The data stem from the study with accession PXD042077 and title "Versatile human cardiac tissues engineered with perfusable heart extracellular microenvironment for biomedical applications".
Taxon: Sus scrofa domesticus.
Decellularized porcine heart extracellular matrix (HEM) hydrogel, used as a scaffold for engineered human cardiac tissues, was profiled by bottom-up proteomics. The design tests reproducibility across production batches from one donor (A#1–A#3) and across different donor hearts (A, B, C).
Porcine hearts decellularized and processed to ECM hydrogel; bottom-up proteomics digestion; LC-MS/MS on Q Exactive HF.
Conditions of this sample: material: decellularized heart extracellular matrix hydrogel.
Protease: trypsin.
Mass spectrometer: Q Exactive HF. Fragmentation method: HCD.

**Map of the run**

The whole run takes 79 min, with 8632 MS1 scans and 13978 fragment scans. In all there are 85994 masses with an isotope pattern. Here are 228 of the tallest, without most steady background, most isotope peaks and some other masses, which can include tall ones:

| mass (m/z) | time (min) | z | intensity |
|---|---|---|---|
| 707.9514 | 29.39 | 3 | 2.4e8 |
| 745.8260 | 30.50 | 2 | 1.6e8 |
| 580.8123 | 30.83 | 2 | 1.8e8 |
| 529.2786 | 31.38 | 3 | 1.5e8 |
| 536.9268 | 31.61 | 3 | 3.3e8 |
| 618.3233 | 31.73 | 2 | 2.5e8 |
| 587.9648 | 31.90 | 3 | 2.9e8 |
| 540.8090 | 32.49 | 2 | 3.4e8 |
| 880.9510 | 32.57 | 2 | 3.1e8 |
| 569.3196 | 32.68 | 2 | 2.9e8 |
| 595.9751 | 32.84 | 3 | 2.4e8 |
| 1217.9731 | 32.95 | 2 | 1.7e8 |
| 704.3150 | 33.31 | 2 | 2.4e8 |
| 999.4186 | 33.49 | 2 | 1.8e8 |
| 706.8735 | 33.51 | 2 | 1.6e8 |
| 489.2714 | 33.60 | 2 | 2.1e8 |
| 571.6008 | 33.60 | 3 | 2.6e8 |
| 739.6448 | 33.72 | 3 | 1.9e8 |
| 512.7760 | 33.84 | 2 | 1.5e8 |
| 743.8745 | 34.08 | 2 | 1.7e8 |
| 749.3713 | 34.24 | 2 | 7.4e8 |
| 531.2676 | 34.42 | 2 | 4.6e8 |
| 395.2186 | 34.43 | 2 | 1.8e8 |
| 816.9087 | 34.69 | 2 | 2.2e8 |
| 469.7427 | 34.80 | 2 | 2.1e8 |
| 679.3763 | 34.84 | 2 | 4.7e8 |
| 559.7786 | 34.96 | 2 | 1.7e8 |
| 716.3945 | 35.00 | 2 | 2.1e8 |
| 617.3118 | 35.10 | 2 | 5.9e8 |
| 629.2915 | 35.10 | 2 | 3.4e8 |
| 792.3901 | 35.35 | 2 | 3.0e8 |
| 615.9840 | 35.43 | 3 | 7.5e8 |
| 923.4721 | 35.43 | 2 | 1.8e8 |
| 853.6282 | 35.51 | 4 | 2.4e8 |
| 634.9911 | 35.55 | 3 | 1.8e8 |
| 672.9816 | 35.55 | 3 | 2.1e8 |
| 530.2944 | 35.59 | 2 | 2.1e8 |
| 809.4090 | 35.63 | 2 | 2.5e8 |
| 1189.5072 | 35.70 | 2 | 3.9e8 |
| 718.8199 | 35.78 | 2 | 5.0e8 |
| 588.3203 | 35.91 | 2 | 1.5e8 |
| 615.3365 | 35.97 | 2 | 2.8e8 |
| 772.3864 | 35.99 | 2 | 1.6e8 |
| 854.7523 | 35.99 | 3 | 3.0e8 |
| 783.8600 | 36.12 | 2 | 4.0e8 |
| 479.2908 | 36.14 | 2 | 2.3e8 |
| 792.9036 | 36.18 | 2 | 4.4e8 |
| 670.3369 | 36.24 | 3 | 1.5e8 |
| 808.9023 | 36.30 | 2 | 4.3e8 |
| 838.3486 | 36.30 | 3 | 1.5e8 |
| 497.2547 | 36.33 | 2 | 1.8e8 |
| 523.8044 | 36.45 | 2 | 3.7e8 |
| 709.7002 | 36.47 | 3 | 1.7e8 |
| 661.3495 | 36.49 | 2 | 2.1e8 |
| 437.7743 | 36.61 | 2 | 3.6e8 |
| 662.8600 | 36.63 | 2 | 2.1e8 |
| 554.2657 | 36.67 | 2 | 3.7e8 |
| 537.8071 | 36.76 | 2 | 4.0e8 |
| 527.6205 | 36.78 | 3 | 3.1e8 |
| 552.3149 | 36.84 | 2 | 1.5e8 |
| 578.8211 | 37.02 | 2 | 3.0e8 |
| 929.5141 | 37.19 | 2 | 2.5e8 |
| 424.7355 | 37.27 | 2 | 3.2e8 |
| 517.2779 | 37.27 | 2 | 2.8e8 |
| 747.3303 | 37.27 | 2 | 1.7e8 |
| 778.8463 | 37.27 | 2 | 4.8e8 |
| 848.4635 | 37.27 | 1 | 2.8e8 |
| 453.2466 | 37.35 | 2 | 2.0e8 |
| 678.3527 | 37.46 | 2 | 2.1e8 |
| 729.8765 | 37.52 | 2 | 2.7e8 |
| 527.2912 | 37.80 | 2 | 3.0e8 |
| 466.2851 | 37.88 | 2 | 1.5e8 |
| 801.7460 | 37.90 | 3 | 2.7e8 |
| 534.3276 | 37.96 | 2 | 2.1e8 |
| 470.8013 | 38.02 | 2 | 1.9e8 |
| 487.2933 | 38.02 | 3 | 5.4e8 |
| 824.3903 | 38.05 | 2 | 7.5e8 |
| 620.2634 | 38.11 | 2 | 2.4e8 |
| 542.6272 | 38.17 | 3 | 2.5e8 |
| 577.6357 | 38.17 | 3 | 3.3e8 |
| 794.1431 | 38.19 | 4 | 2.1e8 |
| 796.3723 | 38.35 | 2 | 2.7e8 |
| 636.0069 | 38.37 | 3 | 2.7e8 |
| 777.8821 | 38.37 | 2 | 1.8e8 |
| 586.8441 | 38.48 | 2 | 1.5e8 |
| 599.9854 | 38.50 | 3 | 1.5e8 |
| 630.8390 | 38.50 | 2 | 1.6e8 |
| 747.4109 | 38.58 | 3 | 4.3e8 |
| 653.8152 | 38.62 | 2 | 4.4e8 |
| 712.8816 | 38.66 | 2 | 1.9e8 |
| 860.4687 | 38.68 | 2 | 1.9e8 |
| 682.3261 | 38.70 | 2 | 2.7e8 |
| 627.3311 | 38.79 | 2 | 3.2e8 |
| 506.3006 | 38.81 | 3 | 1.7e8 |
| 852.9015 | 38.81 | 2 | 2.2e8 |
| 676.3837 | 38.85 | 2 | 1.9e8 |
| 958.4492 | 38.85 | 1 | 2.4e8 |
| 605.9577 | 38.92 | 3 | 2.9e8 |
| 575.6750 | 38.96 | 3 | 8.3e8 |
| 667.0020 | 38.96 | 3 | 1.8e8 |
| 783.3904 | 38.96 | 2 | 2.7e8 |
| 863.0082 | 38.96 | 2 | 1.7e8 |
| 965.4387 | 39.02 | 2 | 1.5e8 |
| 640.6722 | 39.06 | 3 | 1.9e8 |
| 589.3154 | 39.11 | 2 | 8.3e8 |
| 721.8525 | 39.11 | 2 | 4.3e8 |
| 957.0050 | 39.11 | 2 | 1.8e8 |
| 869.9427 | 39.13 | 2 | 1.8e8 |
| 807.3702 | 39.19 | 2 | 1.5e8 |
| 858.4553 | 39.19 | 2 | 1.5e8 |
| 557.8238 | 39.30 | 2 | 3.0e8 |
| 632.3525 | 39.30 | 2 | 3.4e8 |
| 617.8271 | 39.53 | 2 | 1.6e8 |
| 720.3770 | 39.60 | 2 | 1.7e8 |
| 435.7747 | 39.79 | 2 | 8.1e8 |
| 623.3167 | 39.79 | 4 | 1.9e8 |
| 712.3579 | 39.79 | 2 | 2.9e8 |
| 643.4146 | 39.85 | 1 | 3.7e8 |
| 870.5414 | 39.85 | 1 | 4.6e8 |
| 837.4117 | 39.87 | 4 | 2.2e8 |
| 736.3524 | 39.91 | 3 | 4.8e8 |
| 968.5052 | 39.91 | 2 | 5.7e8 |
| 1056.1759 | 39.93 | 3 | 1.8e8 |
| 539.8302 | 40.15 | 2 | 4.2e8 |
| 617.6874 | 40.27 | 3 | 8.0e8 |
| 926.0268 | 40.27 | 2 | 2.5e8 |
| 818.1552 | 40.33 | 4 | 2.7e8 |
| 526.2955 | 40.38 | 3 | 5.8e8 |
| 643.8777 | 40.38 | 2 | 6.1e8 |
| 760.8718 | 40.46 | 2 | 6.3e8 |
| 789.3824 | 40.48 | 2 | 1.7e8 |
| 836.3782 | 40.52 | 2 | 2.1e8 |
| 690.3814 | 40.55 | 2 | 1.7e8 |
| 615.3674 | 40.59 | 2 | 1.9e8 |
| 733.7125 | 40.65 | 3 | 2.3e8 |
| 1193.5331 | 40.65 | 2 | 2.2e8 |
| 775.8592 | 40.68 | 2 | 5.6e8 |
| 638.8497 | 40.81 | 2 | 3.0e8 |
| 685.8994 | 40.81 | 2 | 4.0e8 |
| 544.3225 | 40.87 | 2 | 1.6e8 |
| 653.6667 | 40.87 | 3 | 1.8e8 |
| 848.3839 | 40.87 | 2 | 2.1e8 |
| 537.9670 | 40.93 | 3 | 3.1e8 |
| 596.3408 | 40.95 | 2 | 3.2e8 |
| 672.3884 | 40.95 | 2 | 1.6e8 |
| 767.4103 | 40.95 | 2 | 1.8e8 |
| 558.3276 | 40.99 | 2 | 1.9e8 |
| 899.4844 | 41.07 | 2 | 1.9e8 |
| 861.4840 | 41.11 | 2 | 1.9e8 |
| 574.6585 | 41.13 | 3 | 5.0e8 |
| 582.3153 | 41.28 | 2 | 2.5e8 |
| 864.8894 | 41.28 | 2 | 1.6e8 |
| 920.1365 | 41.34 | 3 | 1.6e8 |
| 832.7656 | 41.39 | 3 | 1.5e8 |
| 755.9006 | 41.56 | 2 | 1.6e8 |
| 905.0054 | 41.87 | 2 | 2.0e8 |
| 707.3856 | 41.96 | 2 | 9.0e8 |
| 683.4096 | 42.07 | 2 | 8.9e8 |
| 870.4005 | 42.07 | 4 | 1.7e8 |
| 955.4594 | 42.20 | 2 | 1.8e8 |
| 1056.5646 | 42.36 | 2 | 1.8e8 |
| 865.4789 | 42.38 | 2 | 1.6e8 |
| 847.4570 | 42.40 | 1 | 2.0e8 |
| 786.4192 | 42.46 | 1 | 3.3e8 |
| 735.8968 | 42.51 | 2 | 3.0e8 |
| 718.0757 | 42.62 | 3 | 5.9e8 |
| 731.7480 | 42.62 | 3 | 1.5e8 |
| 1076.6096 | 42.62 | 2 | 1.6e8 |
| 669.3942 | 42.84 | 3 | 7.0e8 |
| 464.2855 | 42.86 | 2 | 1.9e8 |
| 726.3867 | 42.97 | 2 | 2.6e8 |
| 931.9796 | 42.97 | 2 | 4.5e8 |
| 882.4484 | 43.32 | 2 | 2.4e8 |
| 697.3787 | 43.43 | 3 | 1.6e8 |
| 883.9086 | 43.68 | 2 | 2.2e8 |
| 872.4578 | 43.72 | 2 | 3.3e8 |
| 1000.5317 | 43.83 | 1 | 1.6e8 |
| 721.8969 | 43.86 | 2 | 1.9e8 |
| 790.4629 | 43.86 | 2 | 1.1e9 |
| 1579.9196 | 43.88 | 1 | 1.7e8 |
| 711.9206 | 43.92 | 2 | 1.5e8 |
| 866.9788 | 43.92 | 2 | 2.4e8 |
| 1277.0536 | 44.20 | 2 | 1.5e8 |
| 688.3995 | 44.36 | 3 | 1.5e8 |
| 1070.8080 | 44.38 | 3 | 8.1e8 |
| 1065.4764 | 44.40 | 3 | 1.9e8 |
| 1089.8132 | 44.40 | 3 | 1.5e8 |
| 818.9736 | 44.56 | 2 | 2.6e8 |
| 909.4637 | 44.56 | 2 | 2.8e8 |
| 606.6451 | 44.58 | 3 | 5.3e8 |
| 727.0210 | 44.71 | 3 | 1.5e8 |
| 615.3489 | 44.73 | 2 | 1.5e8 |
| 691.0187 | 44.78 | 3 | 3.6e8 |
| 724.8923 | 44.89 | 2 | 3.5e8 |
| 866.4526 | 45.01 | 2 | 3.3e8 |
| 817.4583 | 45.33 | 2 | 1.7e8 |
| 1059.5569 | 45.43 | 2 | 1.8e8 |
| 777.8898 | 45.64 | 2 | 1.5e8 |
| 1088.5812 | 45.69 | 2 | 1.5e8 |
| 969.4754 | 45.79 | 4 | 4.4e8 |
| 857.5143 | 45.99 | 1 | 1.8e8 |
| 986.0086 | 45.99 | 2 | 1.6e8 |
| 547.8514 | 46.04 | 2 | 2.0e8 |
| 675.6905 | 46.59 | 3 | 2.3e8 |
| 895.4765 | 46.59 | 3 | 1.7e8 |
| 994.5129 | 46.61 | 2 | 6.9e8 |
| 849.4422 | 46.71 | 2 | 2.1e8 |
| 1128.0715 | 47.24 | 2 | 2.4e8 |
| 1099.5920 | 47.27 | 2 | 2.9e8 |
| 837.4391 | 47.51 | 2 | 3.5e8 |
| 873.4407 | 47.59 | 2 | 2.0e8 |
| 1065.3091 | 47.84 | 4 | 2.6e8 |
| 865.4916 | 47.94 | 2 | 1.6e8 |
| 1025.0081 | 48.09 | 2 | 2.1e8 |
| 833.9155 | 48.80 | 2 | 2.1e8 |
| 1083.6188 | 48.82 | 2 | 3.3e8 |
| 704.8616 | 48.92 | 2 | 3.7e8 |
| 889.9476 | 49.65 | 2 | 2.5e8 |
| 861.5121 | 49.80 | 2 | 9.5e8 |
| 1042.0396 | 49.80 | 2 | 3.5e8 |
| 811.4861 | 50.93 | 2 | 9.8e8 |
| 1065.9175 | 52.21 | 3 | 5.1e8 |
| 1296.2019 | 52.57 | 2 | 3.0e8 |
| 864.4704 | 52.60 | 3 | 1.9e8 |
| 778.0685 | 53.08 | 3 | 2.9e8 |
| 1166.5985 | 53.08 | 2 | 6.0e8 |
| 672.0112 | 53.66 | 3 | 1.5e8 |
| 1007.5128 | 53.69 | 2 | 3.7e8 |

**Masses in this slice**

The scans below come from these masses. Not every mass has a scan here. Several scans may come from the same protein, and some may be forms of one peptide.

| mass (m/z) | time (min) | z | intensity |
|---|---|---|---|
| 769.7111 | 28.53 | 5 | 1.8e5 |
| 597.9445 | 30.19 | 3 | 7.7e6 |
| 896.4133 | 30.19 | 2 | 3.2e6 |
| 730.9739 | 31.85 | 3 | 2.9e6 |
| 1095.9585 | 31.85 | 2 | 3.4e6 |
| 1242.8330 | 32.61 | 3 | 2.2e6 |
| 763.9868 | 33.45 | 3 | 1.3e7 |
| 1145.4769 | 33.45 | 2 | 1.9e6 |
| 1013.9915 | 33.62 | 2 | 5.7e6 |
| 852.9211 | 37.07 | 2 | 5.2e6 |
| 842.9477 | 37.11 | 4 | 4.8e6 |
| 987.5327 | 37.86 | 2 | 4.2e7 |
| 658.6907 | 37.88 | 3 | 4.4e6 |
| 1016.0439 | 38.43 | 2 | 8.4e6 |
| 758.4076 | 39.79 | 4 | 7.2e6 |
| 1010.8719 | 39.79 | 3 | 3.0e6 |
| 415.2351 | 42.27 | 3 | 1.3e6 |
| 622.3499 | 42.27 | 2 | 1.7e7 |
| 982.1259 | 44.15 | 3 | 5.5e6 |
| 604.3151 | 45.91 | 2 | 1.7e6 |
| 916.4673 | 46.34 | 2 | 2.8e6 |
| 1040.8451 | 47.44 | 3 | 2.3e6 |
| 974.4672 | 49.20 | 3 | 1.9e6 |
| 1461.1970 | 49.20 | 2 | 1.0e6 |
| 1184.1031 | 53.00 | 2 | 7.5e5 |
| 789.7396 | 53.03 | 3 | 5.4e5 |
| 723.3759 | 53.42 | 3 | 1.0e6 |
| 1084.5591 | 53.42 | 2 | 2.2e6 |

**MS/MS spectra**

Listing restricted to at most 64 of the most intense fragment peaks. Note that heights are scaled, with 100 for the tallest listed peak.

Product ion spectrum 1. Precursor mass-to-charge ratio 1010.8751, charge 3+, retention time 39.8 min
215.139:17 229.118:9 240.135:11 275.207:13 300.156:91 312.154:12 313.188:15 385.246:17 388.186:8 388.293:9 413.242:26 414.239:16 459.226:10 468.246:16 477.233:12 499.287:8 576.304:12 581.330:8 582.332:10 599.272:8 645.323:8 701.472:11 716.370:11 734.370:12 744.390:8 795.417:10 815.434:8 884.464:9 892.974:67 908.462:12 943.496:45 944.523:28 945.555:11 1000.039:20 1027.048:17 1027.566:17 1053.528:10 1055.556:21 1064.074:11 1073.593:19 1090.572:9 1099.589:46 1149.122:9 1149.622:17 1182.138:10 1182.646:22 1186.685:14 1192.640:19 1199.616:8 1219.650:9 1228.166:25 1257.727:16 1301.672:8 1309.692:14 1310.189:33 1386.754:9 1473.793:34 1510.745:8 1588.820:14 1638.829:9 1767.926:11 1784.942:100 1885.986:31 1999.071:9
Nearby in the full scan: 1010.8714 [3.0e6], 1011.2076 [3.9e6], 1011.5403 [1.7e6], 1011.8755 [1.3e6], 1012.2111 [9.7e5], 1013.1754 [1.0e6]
Interpreted peaks: y16 (1784.942), b3 (300.156), y16++ (892.974), y20++ (1099.589), y17++ (943.496), y13 (1473.793), y24++ isotope (1310.189), y17 (1885.986), b4 (413.242), y23++ (1228.166), y19-NH3++ (1055.556), y18++ (1000.039), y22++ (1192.640), y9 (1073.593), internal LT (215.139), y21++ isotope (1149.622), a4 (385.246), y11 (1257.727), internal AQL (313.188), y14 (1588.820), y10 (1186.685), y24++ (1309.692), y2 (275.207), b5 (576.304), internal PVD (312.154), b7 (734.370), internal EIYA (477.233), y16-NH3 (1767.926), b7-H2O (716.370), y19++ (1064.074), y6 (701.472), internal VE (229.118), y20-H2O++ (1090.572), y3 (388.293), y18 (1999.071), y21++ (1149.122), y23-NH3++ (1219.650), y12 (1386.754), y16-NH3++ (884.464), internal PVDSEA (599.272), b8-H2O (815.434)
Peptide candidates:
  AVEIYASVAQLTPVDSEALENEANKIKK (99%)

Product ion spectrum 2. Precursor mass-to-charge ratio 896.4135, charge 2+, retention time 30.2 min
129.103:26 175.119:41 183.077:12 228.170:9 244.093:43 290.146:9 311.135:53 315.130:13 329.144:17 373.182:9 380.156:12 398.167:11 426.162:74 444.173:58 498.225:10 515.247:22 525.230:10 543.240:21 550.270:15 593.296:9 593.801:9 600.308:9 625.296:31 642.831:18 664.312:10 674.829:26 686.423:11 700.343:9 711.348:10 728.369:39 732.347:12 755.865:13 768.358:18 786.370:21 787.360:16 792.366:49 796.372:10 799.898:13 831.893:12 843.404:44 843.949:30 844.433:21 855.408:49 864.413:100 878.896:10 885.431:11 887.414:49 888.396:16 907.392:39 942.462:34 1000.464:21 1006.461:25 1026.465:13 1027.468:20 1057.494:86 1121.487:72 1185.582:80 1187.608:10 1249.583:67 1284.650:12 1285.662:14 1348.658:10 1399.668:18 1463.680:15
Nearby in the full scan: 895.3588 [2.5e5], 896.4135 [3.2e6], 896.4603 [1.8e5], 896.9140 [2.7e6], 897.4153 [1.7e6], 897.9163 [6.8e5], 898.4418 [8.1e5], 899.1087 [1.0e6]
Interpreted peaks: prec-CH4SO++ (864.413), y9-CH4SO (1057.494), y10-CH4SO (1185.582), b4-H2O (426.162), y9 (1121.487), y10 (1249.583), b4 (444.173), b3-H2O (311.135), y6 (792.366), prec-H2O++ (887.414), internal QD (244.093), y1 (175.119), y7 (907.392), y6-CH4SO (728.369), y8-CH4SO (942.462), y10++ (625.296), y11++ (674.829), y8 (1006.461), a5 (515.247), b5 (543.240), b9 (1000.464), b7 (786.370), b7-H2O (768.358), y11-CH4SO++ (642.831), b3 (329.144), y13-H2O++ (787.360), y4 (550.270), y12 (1463.680), y11-CH4SO isotope (1285.662), internal AQD (315.130), y14++ (831.893), y12++ (732.347), b2-H2O (183.077), y11-CH4SO (1284.650), b8 (885.431), y11 (1348.658), y13++ (796.372), b5-H2O (525.230), y5 (664.312), y3-CH4SO (373.182), internal VK (228.170), y10-CH4SO++ isotope (593.801), y10-CH4SO++ (593.296), y12-CH4SO++ (700.343), y2 (290.146), y5-CH4SO (600.308)
Peptide candidates:
  EAQDVKDVDQNLM[+15.9949]DR (99%)

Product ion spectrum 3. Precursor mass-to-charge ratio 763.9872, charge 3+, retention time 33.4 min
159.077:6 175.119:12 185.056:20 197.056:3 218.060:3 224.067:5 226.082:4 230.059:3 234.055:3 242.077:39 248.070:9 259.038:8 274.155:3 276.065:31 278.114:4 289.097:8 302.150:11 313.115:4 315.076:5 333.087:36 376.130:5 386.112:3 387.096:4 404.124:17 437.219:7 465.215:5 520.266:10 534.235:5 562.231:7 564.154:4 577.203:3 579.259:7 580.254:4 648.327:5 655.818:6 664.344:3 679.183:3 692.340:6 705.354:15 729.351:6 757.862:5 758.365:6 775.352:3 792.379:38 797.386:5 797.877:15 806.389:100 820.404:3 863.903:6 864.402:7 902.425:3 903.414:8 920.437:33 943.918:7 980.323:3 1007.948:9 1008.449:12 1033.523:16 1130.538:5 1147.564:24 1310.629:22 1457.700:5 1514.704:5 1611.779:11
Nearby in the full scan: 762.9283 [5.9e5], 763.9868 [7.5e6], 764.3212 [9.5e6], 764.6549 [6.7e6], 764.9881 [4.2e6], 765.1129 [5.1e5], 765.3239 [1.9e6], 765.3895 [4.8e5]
Interpreted peaks: y14++ (806.389), y7 (792.379), b3 (333.087), y8 (920.437), b2 (276.065), y10 (1147.564), y11 (1310.629), b4 (404.124), y9 (1033.523), y14-NH3++ (797.877), y1 (175.119), y18++ isotope (1008.449), y14 (1611.779), internal PGF (302.150), y4 (520.266), a2 (248.070), y18++ (1007.948), internal C[+57.0215]GA (289.097), y8-NH3 (903.414), y16++ (943.918), y15++ isotope (864.402), internal PGFYN (579.259), y11++ (655.818), internal PGFYNL (692.340), y15++ (863.903), y12++ (729.351), y13++ isotope (758.365), a4 (376.130), y13++ (757.862), y10-NH3 (1130.538), y12 (1457.700), y14-H2O++ (797.386), y13 (1514.704), internal PGFY (465.215), b3-H2O (315.076), y5 (648.327), internal YN (278.114), b5 (564.154), y7-NH3 (775.352), b9 (980.323), b4-H2O (386.112), internal C[+57.0215]G (218.060), y8-H2O (902.425), b6 (679.183)
Peptide candidates:
  DC[+57.0215]GAC[+57.0215]DPGFYNLQSGQGC[+57.0215]KR (99%)

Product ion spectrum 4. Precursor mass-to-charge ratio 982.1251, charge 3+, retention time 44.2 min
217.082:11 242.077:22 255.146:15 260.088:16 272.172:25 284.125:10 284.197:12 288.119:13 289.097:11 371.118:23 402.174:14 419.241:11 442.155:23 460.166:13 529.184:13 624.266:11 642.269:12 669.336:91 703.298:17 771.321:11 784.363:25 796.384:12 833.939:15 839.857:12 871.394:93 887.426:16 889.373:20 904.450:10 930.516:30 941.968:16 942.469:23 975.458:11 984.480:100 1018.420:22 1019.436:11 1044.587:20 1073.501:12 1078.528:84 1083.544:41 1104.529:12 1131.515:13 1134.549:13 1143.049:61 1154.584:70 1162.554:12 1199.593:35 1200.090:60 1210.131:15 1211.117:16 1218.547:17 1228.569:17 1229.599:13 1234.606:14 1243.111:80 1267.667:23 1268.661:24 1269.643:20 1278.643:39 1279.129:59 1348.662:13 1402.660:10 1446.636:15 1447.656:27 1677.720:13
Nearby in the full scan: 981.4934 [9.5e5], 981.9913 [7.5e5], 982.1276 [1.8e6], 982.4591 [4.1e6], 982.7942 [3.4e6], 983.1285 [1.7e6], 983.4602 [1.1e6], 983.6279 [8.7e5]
Interpreted peaks: y8 (984.480), y7 (871.394), y5 (669.336), y18++ (1078.528), y21++ (1243.111), y10 (1154.584), y19++ (1143.049), y20++ isotope (1200.090), y9 (1083.544), y20++ (1199.593), y2 (272.172), y6 (784.363), y11 isotope (1268.661), b4-H2O (371.118), y11 (1267.667), b5-H2O (442.155), y16++ isotope (942.469), b3-H2O (242.077), y16++ (941.968), b3 (260.088), y2-NH3 (255.146), y14++ (833.939), y21-NH3++ (1234.606), b15 (1677.720), b5 (460.166), b6-H2O (529.184), internal SEA (288.119), internal IAV (284.197), b7-H2O (642.269), y3 (419.241), internal SE (217.082), b8-H2O (771.321)
Peptide candidates:
  DGSEASLEWSSERQDIAVISDSYFPR (99%)

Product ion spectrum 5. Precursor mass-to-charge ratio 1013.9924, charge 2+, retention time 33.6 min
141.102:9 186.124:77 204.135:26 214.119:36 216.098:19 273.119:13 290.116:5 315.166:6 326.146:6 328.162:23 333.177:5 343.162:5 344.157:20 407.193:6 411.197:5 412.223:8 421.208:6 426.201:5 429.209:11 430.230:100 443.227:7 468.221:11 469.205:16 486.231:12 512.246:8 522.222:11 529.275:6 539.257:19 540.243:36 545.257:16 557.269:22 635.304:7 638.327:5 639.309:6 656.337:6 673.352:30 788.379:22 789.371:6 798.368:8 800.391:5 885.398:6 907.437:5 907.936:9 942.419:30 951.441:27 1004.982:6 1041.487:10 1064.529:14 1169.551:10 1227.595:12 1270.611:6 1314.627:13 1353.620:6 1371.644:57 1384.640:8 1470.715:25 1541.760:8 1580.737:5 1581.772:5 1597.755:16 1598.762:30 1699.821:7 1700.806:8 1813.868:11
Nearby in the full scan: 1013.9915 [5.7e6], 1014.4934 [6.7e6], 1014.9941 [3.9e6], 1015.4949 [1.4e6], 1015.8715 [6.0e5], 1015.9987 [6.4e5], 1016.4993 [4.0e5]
Interpreted peaks: y4 (430.230), a2 (186.124), y12 (1371.644), b6-NH3 (540.243), b2 (214.119), y15 (1598.762), y6 (673.352), y8 (951.441), y2 (204.135), y13 (1470.715), b3 (328.162), y7 (788.379), b6 (557.269), internal NTGA (344.157), b6-H2O (539.257), internal NT (216.098), b5-NH3 (469.205), b15 (1597.755), y5 (545.257), y9 (1064.529), internal NTG (273.119), y11 (1314.627), b5 (486.231), y10 (1227.595), b4 (429.209), b5-H2O (468.221), y17 (1813.868), internal YDKD (522.222), y17++ isotope (907.936), y14 (1541.760), y4-H2O (412.223), y16 (1699.821), b7 (656.337), internal GSYI (421.208), b7-NH3 (639.309), y3-H2O (315.166), internal YDK (407.193), a6 (529.275), prec-H2O++ (1004.982), b4-H2O (411.197), y3 (333.177), b7-H2O (638.327), b9 (800.391), y17++ (907.437), b15-NH3 (1580.737)
Peptide candidates:
  [+57.0215]-GVNTGAVGSYIYDKDPEGK (50%)

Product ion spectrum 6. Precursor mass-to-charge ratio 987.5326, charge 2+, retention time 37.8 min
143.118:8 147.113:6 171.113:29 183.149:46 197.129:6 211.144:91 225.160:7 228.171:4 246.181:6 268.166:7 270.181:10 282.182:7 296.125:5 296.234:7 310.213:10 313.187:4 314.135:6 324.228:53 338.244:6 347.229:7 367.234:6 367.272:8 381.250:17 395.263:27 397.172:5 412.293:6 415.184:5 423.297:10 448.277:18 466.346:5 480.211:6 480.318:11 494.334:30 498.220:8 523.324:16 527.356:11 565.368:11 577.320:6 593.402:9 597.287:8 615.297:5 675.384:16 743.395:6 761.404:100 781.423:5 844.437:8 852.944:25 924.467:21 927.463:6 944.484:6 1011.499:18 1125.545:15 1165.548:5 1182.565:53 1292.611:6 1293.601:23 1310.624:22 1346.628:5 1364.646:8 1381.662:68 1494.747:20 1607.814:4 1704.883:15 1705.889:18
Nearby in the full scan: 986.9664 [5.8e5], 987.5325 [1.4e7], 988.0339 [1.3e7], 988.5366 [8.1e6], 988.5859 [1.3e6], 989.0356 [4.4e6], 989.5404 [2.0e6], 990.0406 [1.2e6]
Interpreted peaks: y7 (761.404), internal PL (211.144), y13 (1381.662), y11 (1182.565), internal PLI (324.228), internal PL-CO (183.149), b2 (171.113), internal PLIA (395.263), y16++ (852.944), y12-NH3 (1293.601), y12 (1310.624), y8 (924.467), y14 (1494.747), y4 (448.277), y9 (1011.499), y16 isotope (1705.889), internal AVPL (381.250), internal PLIAQ (523.324), y16 (1704.883), y10 (1125.545), b5 (480.318), internal VPL (310.213), internal VPLI (423.297), b3 (270.181), b6 (593.402), y13-NH3 (1364.646), a2 (143.118), y16-NH3++ (844.437), y3 (347.229), internal AVP (268.166), y1 (147.113), y7-H2O (743.395), internal PSE (314.135), internal VP (197.129), b4 (367.234), y12-H2O (1292.611), y5 (577.320), y2 (246.181), internal PSE-H2O (296.125), internal PSET (415.184), y11-NH3 (1165.548), internal PSETTV (615.297), y2-H2O (228.171), internal IAQ (313.187)
Peptide candidates:
  VAVPLIAQGNSYPSETTVK (99%)

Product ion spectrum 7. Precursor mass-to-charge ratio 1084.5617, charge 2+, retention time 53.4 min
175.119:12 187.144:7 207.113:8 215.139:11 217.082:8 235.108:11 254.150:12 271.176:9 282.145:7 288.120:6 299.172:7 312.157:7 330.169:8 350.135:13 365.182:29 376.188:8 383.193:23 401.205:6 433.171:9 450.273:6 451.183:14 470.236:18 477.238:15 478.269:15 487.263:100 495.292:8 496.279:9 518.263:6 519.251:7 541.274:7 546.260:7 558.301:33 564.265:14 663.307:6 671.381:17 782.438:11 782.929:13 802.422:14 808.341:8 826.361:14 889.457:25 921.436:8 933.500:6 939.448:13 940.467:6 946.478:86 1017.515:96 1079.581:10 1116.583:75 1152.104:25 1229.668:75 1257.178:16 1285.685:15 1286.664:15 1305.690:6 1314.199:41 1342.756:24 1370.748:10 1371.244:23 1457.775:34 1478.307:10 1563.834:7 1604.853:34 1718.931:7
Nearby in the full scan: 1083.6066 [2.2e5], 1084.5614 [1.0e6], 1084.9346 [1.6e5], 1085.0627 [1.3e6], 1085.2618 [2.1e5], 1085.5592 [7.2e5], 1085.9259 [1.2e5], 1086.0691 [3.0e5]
Interpreted peaks: y5 (487.263), y11 (1017.515), y10 (946.478), y13 (1229.668), y12 (1116.583), y16 (1604.853), y15 (1457.775), y6 (558.301), y9 (889.457), y14 (1342.756), y5-NH3 (470.236), y7 (671.381), internal DTLF (477.238), b4 (451.183), y8 (802.422), b5 (564.265), b7 (826.361), b3 (350.135), b8 (939.448), y1 (175.119), b2 (235.108), internal TL (215.139), b4-H2O (433.171), internal LFD (376.188), b8-H2O (921.436), internal DTL (330.169), a2 (207.113), internal DT (217.082), y6-NH3 (541.274), internal TL-CO (187.144), internal DTL-H2O (312.157), b5-H2O (546.260), internal ADTL (401.205), internal ADT (288.120)
Peptide candidates:
  YADTLFDILVAGSMLAPGGTR (99%)

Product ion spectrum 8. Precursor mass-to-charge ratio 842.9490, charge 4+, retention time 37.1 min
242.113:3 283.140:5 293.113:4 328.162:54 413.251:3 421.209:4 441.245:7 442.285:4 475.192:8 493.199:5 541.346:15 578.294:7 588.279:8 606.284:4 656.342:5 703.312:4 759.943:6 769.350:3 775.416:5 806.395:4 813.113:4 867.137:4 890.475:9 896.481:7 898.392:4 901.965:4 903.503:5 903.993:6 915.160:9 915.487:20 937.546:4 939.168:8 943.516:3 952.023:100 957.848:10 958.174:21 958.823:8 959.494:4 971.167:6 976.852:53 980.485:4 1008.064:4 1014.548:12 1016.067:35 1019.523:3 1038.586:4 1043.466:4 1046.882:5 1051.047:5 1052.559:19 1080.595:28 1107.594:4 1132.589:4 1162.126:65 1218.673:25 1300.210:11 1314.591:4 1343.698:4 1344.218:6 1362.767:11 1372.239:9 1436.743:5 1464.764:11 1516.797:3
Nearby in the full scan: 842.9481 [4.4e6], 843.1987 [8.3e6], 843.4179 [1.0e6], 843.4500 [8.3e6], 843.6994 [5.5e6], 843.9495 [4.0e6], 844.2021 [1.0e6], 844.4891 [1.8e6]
Interpreted peaks: none
Peptide candidates: no reliable match

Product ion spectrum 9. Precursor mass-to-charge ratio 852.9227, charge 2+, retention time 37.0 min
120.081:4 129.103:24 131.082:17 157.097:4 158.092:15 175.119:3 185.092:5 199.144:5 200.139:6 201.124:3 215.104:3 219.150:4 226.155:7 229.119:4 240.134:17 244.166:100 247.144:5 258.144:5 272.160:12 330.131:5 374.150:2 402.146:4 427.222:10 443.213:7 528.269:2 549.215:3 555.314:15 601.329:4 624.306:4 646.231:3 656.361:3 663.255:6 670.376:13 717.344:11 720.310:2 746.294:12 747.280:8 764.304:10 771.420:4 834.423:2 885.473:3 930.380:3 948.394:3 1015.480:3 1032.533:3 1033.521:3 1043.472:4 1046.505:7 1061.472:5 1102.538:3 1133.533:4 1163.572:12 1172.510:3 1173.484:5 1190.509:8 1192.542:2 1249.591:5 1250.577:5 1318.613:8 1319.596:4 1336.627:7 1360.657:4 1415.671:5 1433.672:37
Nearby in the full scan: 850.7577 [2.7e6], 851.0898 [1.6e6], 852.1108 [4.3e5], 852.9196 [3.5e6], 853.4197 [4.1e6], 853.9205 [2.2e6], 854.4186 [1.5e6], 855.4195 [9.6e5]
Interpreted peaks: y2 (244.166), y13 (1433.672), internal EK-H2O (240.134), a1 (131.082), y5-H2O (555.314), y6 (670.376), b2 (272.160), y13++ (717.344), y12-H2O (1318.613), y12 (1336.627), y2-H2O (226.155), internal PSGC[+57.0215]FN (663.255), internal PS (185.092), y11 (1249.591), internal EK (258.144), y13-H2O (1415.671), imm. F (120.081), y12-NH3 (1319.596), y7 (771.420), internal PS-CO (157.097), internal PSGC[+57.0215] (402.146), internal PSGC[+57.0215]F (549.215), y8 (885.473), internal SI (201.124), y9 (1032.533)
Peptide candidates:
  [+57.0215]-TLPSGC[+57.0215]FNTPSIEKP (30%)

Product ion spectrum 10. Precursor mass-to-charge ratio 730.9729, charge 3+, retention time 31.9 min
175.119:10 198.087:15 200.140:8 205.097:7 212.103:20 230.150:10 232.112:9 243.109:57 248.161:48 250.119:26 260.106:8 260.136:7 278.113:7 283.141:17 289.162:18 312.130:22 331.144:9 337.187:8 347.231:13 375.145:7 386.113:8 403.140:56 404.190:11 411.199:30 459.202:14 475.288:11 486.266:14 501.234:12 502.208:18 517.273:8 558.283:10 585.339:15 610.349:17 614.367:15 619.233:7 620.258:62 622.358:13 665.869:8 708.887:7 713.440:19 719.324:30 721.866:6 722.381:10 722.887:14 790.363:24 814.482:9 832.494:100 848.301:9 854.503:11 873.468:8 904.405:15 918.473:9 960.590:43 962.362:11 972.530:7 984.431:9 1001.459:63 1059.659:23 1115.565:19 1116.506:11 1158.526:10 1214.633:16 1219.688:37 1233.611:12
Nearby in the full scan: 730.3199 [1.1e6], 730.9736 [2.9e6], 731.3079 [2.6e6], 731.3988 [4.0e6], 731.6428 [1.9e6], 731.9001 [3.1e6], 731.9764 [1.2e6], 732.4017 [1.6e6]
Interpreted peaks: y9 (1001.459), y5 (620.258), internal QC[+57.0215]N (403.140), y6 (719.324), y7 (790.363), y2 (289.162), internal PNA (283.141), y8 (904.405), b3 (459.202), y9++ (501.234), y1 (175.119), b2 (331.144), y9-NH3 (984.431), b6 (848.301), b4 (619.233)
Peptide candidates:
  [+57.0215]-LC[+57.0215]QC[+57.0215]NDNIDPNAVGNC[+57.0215]NR (90%)

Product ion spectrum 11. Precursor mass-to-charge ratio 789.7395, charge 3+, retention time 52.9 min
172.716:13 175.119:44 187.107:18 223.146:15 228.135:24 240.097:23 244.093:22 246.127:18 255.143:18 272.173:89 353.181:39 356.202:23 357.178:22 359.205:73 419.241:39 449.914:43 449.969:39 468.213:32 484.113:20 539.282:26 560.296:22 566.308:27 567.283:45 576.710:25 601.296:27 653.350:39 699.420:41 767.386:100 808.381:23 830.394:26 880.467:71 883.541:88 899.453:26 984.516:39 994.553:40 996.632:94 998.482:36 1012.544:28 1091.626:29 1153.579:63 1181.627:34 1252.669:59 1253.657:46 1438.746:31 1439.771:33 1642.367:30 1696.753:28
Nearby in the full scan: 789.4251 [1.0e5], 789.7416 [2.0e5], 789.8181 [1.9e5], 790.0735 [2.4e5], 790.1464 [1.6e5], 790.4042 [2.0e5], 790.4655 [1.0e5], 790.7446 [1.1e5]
Interpreted peaks: y6 (767.386), y2 (272.173), y7 (880.467), y9 (1153.579), y10 (1252.669), y1 (175.119), y5 (653.350), b3-H2O (353.181), y3 (419.241), b9-H2O (998.482), y12 (1438.746), y4 (566.308), b7 (830.394), b2-H2O (240.097), y2-NH3 (255.143)
Peptide candidates:
  EQLETQTVSVVC[+57.0215]LLNSFFPR (99%)
Probable co-eluting peptide: QLDQVIAINLLPSR, charge 2, m/z 790.46; its peaks: b3 (357.178), y3 (359.205), y6 (699.420), y8 (883.541)

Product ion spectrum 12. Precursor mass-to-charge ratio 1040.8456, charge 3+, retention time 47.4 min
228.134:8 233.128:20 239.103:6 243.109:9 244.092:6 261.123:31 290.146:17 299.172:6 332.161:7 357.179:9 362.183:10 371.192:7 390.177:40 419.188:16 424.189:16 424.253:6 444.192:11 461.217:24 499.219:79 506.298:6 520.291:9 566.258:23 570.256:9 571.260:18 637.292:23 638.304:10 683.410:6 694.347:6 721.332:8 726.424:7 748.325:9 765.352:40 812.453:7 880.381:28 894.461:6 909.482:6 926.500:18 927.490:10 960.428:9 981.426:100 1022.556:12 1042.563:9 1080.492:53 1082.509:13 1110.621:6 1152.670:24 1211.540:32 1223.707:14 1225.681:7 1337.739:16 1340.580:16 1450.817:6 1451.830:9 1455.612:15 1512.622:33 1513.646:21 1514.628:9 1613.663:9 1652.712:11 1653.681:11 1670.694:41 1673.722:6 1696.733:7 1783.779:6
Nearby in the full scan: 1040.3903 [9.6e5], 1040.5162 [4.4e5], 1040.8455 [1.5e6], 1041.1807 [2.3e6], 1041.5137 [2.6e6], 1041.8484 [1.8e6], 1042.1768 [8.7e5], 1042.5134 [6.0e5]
Interpreted peaks: y8 (981.426), y9 (1080.492), y15 (1670.694), y6 (765.352), y13 (1512.622), y10 (1211.540), y7 (880.381), b10 (1152.670), y4 (566.258), y5 (637.292), b8 (926.500), y2 (290.146), y3 (419.188), y11 (1340.580), b12 (1337.739), y12 (1455.612), b11 (1223.707), b9-NH3 (1022.556), y15-NH3 (1653.681), y15-H2O (1652.712), internal LEN (357.179), b13 isotope (1451.830), y14 (1613.663), b9++ (520.291), y6-NH3 (748.325), internal NL (228.134), b7 (812.453), internal LQE (371.192), internal MVT (332.161), b4-NH3 (424.253), b8-NH3 (909.482), internal EN (244.092), b6 (683.410), y16 (1783.779), b13 (1450.817), internal IAN (299.172)
Peptide candidates:
  AKLQELENLIANLGTGDEMVTDQAFEDR (99%)

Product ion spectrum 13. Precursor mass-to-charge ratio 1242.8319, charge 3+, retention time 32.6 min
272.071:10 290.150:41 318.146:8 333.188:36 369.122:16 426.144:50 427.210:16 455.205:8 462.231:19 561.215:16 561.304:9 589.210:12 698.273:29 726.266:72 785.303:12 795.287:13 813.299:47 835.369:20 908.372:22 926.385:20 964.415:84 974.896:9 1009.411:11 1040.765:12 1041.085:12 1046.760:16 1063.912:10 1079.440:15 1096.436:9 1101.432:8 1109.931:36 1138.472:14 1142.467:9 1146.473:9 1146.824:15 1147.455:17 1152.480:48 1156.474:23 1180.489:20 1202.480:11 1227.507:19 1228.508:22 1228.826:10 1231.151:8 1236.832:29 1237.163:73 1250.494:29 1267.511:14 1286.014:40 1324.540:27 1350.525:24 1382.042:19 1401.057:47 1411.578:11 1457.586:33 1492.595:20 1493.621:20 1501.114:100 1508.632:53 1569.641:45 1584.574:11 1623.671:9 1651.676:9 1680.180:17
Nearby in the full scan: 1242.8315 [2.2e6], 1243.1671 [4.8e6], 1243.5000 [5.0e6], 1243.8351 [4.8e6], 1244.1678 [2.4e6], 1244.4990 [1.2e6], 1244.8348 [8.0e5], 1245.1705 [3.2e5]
Interpreted peaks: y27++ (1501.114), y8 (964.415), prec-NH3+++ (1237.163), b6 (726.266), y14 (1508.632), b4 (426.144), y31+++ (1152.480), b7 (813.299), y25++ (1401.057), y28++ (1569.641), y23++ (1286.014), b19++ (1109.931), y3 (333.188), y26++ (1457.586), a6 (698.273), prec-H2O+++ (1236.832), y22++ (1250.494), y12 (1324.540), y24++ (1350.525), b10 (1156.474), b8-H2O (908.372), b11 isotope (1228.508), b8 (926.385), y10 (1180.489), y7 (835.369), y27-NH3++ (1492.595), b25++ (1382.042), b11 (1227.507), y4 (462.231), b3 (369.122), a5 (561.215), y9 (1079.440), y11 (1267.511), b10-H2O (1138.472), b7-H2O (795.287), b5 (589.210), a7 (785.303), b9-H2O (1009.411), y13 (1411.578), y19++ (1063.912), b2 (272.071), y5 (561.304), internal PGY (318.146), internal PGYH (455.205), b19-NH3++ (1101.432)
Peptide candidates:
  C[+57.0215]Q[-17.0265]PGYHSLTEAGC[+57.0215]RPC[+57.0215]SC[+57.0215]NPSGSTDEC[+57.0215]NVETGR (75%)

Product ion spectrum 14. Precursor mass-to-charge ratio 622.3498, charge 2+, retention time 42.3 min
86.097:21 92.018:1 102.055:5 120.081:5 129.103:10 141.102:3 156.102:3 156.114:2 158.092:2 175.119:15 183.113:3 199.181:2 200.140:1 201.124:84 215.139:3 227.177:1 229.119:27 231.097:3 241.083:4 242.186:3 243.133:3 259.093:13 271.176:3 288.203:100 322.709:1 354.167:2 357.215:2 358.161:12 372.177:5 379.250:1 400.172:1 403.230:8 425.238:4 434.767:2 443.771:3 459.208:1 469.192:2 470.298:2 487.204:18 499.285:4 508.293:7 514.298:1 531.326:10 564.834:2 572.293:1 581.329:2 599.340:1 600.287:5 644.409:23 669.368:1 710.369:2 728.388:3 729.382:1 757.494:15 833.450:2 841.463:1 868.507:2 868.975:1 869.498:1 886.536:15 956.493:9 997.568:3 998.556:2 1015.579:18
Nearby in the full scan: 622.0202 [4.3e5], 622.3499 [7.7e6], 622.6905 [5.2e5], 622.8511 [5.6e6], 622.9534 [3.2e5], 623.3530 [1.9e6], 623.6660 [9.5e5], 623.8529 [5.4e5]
Interpreted peaks: y2 (288.203), a2 (201.124), b2 (229.119), y5 (644.409), imm. L/I (86.097), y8 (1015.579), b4 (487.204), y7 (886.536), y6 (757.494), y1 (175.119), internal EE (259.093), b3 (358.161), y4 (531.326), b8 (956.493), y3 (403.230), y8++ (508.293), internal IEE (372.177), b5 (600.287), imm. E (102.055), internal EE-H2O (241.083), y8-H2O++ (499.285), y2-NH3 (271.176), internal IE-CO (215.139), internal LK (242.186), y7++ (443.771), internal EE-CO (231.097), internal IE (243.133), y8-H2O (997.568), internal LKD (357.215), internal ILKD (470.298), y7-H2O++ (434.767), b4-H2O (469.192), y1-NH3 (158.092), internal IL-CO (199.181), internal IEE-H2O (354.167), y8-NH3 (998.556), y9++ (564.834), y6++ (379.250), a4 (459.208), y4-NH3 (514.298), a5 (572.293), b7 (841.463), y5++ (322.709), internal IL (227.177)
Peptide candidates:
  DIEEILKDIR (99%)

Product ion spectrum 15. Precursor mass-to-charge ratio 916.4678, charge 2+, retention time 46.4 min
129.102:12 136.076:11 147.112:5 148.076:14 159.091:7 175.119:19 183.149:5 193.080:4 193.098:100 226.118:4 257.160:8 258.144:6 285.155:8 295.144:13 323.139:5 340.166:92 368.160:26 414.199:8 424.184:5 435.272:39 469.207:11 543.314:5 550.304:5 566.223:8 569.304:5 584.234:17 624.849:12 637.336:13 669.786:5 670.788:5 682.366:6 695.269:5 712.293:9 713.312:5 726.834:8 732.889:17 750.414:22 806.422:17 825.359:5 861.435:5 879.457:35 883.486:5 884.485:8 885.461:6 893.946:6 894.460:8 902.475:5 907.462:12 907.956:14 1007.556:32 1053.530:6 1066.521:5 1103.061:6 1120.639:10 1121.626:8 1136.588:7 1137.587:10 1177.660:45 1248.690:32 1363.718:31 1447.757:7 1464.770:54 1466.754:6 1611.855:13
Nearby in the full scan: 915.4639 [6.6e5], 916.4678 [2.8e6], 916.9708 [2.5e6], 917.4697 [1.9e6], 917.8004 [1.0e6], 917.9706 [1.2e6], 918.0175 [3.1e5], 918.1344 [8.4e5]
Interpreted peaks: a1 (193.098), a2 (340.166), y13 (1464.770), y10 (1177.660), y3 (435.272), y7 (879.457), y11 (1248.690), y8 (1007.556), y12 (1363.718), b2 (368.160), y6 (750.414), y1 (175.119), b4 (584.234), y13++ (732.889), y14++ (806.422), prec-NH3++ (907.956), y5 (637.336), y14 (1611.855), prec-H2O++ (907.462), y11++ (624.849), imm. Y (136.076), b3 (469.207), y9 (1120.639), b6 (712.293), b4-H2O (566.223), y13-NH3 (1447.757), internal KE (258.144), y12++ (682.366), y4 (550.304)
Peptide candidates:
  [+57.0215]-YFTDAGLKELSDFLR (70%)

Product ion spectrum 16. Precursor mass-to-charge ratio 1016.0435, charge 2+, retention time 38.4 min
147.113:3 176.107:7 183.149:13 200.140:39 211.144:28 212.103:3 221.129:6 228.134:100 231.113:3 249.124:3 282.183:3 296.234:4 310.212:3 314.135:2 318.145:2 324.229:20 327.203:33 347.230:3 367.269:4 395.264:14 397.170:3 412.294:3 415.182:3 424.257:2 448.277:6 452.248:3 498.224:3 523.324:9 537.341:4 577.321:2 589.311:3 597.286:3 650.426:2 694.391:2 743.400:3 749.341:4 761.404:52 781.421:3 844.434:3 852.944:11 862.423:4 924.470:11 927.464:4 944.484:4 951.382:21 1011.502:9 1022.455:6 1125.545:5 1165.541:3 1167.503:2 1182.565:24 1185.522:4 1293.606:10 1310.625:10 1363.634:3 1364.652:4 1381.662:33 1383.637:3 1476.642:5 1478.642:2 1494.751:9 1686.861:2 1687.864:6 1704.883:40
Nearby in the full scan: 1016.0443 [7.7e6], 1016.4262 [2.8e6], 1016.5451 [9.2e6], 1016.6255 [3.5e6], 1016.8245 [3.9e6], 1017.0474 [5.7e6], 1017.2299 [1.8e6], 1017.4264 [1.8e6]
Relative to scan 6, this peptide measures about 57.02 Da heavier. Recurring here: that scan's y9, y10, y11, y12, y13, y14, y16 and y16++. Shifted by that mass: that scan's b2 to 228.134, b3 to 327.203, b4 to 424.257, b5 to 537.341, b6 to 650.426.
Interpreted peaks: b2 (228.134), y7 (761.404), y16 (1704.883), a2 (200.140), b3 (327.203), y13 (1381.662), internal PL (211.144), y11 (1182.565), internal PLI (324.229), internal PLIA (395.264), internal PL-CO (183.149), y16++ (852.944), y8 (924.470), y12 (1310.625), y12-NH3 (1293.606), internal PLIAQ (523.324), y14 (1494.751), y9 (1011.502), y4 (448.277), y16-NH3 (1687.864), y10 (1125.545), b5 (537.341), y3 (347.230), y16-NH3++ (844.434), y1 (147.113), internal VPL (310.212), y11-NH3 (1165.541), y7-H2O (743.400), internal PSET (415.182), y16-H2O (1686.861), y5 (577.321), internal PSE (314.135), b6 (650.426), b4 (424.257)
Peptide candidates:
  [+57.0215]-VAVPLIAQGNSYPSETTVK (70%)

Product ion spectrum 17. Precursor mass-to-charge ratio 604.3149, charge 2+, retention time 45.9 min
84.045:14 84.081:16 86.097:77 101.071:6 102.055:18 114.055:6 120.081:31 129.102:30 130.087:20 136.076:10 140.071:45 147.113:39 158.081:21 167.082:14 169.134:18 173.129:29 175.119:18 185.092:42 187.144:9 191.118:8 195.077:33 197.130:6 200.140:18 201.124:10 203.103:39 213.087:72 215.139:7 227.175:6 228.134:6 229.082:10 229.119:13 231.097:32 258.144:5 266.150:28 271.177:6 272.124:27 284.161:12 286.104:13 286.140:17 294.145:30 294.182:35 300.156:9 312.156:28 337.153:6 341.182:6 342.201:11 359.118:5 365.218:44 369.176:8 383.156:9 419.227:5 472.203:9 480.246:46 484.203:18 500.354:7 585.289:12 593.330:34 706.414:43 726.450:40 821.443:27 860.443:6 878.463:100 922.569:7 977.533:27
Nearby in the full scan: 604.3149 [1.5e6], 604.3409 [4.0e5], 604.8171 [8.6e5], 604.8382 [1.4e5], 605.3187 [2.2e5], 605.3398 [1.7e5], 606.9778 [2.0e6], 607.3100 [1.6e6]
Interpreted peaks: y8 (878.463), imm. L/I (86.097), b2-H2O (213.087), y4 (480.246), y3 (365.218), y6 (706.414), y1 (147.113), a2 (203.103), y2 (294.182), y5 (593.330), b2 (231.097), imm. F (120.081), y1-H2O (129.102), internal TV-CO (173.129), b3-H2O (312.156), internal VGD (272.124), y9 (977.533), y7 (821.443), y1-NH3 (130.087), a1 (102.055), b5-H2O (484.203), internal GDL (286.140), imm. K-NH3 (84.081), imm. E-H2O (84.045), internal DL (229.119), internal DLL (342.201), internal TV (201.124), internal LDA (300.156), b4-H2O (369.176), internal LL (227.175), internal TVG (258.144)
Peptide candidates:
  ETVGDLLDAFK (99%)

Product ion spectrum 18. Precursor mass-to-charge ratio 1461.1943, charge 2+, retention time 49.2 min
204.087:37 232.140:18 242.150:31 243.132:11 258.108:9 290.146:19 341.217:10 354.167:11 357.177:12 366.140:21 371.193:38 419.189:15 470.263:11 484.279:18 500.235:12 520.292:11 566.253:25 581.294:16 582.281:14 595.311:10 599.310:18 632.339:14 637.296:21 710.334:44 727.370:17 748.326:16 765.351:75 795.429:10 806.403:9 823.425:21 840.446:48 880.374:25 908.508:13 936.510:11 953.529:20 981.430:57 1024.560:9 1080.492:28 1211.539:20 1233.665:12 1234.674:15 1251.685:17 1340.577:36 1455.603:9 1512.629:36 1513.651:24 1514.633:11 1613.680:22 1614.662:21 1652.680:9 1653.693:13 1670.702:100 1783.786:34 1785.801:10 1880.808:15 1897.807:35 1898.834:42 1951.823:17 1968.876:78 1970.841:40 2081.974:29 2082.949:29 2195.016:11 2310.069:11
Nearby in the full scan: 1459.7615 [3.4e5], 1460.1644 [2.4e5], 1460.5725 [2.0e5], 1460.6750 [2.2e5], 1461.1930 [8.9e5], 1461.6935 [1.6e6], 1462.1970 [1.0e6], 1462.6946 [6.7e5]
Relative to scan 12, the neutral mass is about 199.14 Da lighter. Shared peaks include scan 12's y9, y10, y11, y12, y13, y14, y15 and y16. Moved by the same mass: scan 12's b6 to 484.279 (b4 here), b8 to 727.370 (b6 here), b10 to 953.529 (b8 here), b11 to 1024.560 (b9 here), b13 to 1251.685 (b11 here).
Interpreted peaks: y15 (1670.702), y18 (1968.876), y6 (765.351), y8 (981.430), b7 (840.446), b6-NH3 (710.334), b3 (371.193), y11 (1340.577), y13 (1512.629), y17 (1897.807), y16 (1783.786), b2 (242.150), y19 (2081.974), y9 (1080.492), y4 (566.253), y7 (880.374), y14 (1613.680), b7-NH3 (823.425), y5 (637.296), y10 (1211.539), b8 (953.529), y2 (290.146), b4 (484.279), y18-NH3 (1951.823), b11 (1251.685), b6 (727.370), y6-NH3 (748.326), b11-NH3 (1234.674), y17-NH3 (1880.808), y3 (419.189), y15-NH3 (1653.693), b11-H2O (1233.665), internal LEN (357.177), internal QELE (500.235), b3-NH3 (354.167), internal EL (243.132), internal LENL (470.263), y20 (2195.016), b8-NH3 (936.510), internal NLI (341.217), b5-H2O (595.311), internal QE (258.108), y15-H2O (1652.680), b9 (1024.560), y12 (1455.603)
Peptide candidates:
  LQELENLIANLGTGDEMVTDQAFEDR (99%)

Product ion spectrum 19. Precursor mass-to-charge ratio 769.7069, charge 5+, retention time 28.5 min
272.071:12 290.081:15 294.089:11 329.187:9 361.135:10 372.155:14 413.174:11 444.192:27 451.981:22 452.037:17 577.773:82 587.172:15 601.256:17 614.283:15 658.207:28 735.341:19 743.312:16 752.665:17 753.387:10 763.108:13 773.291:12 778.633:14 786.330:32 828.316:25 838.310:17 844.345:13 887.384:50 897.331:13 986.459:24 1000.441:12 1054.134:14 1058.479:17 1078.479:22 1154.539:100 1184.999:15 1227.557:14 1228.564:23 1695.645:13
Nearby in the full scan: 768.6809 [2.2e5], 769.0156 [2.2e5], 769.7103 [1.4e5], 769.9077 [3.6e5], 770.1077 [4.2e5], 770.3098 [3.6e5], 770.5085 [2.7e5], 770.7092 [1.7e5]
Interpreted peaks: y10 (1154.539), y10++ (577.773), y7 (887.384), y6 (786.330), b5 (658.207), y7++ (444.192), b7 (828.316), y4 (601.256), b4 (587.172), y20++ (1184.999), b2 (290.081), b8-H2O (897.331), b2-H2O (272.071), b4++ (294.089), internal GSTN[+0.9840] (361.135)
Peptide candidates:
  C[+57.0215]EC[+57.0215]HALGSTN[+0.9840]GQC[+57.0215]DVHTGQC[+57.0215]EC[+57.0215]QPGITGQHC[+57.0215]ER (80%)

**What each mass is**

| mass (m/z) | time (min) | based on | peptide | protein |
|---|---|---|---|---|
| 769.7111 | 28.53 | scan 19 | C[+57.0215]EC[+57.0215]HALGSTN[+0.9840]GQC[+57.0215]DVHTGQC[+57.0215]EC[+57.0215]QPGITGQHC[+57.0215]ER (uncertain) | LAMC1, if the peptide is right |
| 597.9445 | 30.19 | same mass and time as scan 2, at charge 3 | EAQDVKDVDQNLM[+15.9949]DR | LAMC1 |
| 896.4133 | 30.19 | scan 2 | EAQDVKDVDQNLM[+15.9949]DR | LAMC1 |
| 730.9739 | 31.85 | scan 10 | [+57.0215]-LC[+57.0215]QC[+57.0215]NDNIDPNAVGNC[+57.0215]NR | LAMC1 |
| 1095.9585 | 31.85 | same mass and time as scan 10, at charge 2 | [+57.0215]-LC[+57.0215]QC[+57.0215]NDNIDPNAVGNC[+57.0215]NR | LAMC1 |
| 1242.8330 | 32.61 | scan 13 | C[+57.0215]Q[-17.0265]PGYHSLTEAGC[+57.0215]RPC[+57.0215]SC[+57.0215]NPSGSTDEC[+57.0215]NVETGR (uncertain) | LAMC1, if the peptide is right |
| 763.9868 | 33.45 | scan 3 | DC[+57.0215]GAC[+57.0215]DPGFYNLQSGQGC[+57.0215]KR | LAMC1 |
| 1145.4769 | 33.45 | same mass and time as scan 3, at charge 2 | DC[+57.0215]GAC[+57.0215]DPGFYNLQSGQGC[+57.0215]KR | LAMC1 |
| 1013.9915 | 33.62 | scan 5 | [+57.0215]-GVNTGAVGSYIYDKDPEGK (uncertain) | Cysteine-rich protein 2 (A0A8D1Z818), if the peptide is right |
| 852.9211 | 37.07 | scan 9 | [+57.0215]-TLPSGC[+57.0215]FNTPSIEKP (only a guess) | LAMC1, if the peptide is right |
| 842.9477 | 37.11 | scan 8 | not assigned | - |
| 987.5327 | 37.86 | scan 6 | VAVPLIAQGNSYPSETTVK | LAMC1 |
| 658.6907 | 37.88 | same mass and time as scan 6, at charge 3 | VAVPLIAQGNSYPSETTVK | LAMC1 |
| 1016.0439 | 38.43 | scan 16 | [+57.0215]-VAVPLIAQGNSYPSETTVK (uncertain) | LAMC1, if the peptide is right |
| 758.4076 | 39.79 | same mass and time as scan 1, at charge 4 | AVEIYASVAQLTPVDSEALENEANKIKK | LAMC1 |
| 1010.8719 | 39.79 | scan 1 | AVEIYASVAQLTPVDSEALENEANKIKK | LAMC1 |
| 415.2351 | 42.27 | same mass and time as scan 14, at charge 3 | DIEEILKDIR | LAMC1 |
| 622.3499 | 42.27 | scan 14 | DIEEILKDIR | LAMC1 |
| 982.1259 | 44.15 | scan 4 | DGSEASLEWSSERQDIAVISDSYFPR | LAMC1 |
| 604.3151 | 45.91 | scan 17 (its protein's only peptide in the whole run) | ETVGDLLDAFK | Eukaryotic translation initiation factor 4 gamma 1 isoform 6 (A0A480Z822) (rests on one peptide) |
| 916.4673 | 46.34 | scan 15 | [+57.0215]-YFTDAGLKELSDFLR (uncertain) | BZW2, if the peptide is right |
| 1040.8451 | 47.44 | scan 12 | AKLQELENLIANLGTGDEMVTDQAFEDR | LAMC1 |
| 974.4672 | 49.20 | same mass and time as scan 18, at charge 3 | LQELENLIANLGTGDEMVTDQAFEDR | LAMC1 |
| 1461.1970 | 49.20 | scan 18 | LQELENLIANLGTGDEMVTDQAFEDR | LAMC1 |
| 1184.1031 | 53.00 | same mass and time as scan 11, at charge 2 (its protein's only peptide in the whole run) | EQLETQTVSVVC[+57.0215]LLNSFFPR | Ig-like domain-containing protein (A0A4X1W4H6) (rests on one peptide) |
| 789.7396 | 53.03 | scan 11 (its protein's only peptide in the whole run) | EQLETQTVSVVC[+57.0215]LLNSFFPR | Ig-like domain-containing protein (A0A4X1W4H6) (rests on one peptide) |
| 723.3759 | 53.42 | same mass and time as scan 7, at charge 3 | YADTLFDILVAGSMLAPGGTR | BZW2 |
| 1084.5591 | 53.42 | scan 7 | YADTLFDILVAGSMLAPGGTR | BZW2 |

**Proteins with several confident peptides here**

- Scans 1, 2, 3, 4, 6, 10, 12, 14 and 18: 9 peptides of Laminin subunit gamma-1 (LAMC1, A0A8D0REQ7). These scans cover residues 531-556, 603-621, 826-843, 914-933, 1046-1073, 1087-1101, 1263-1290 and 1577-1586 of its 1608 residues. Scans 9, 13, 16 and 19 may belong here too.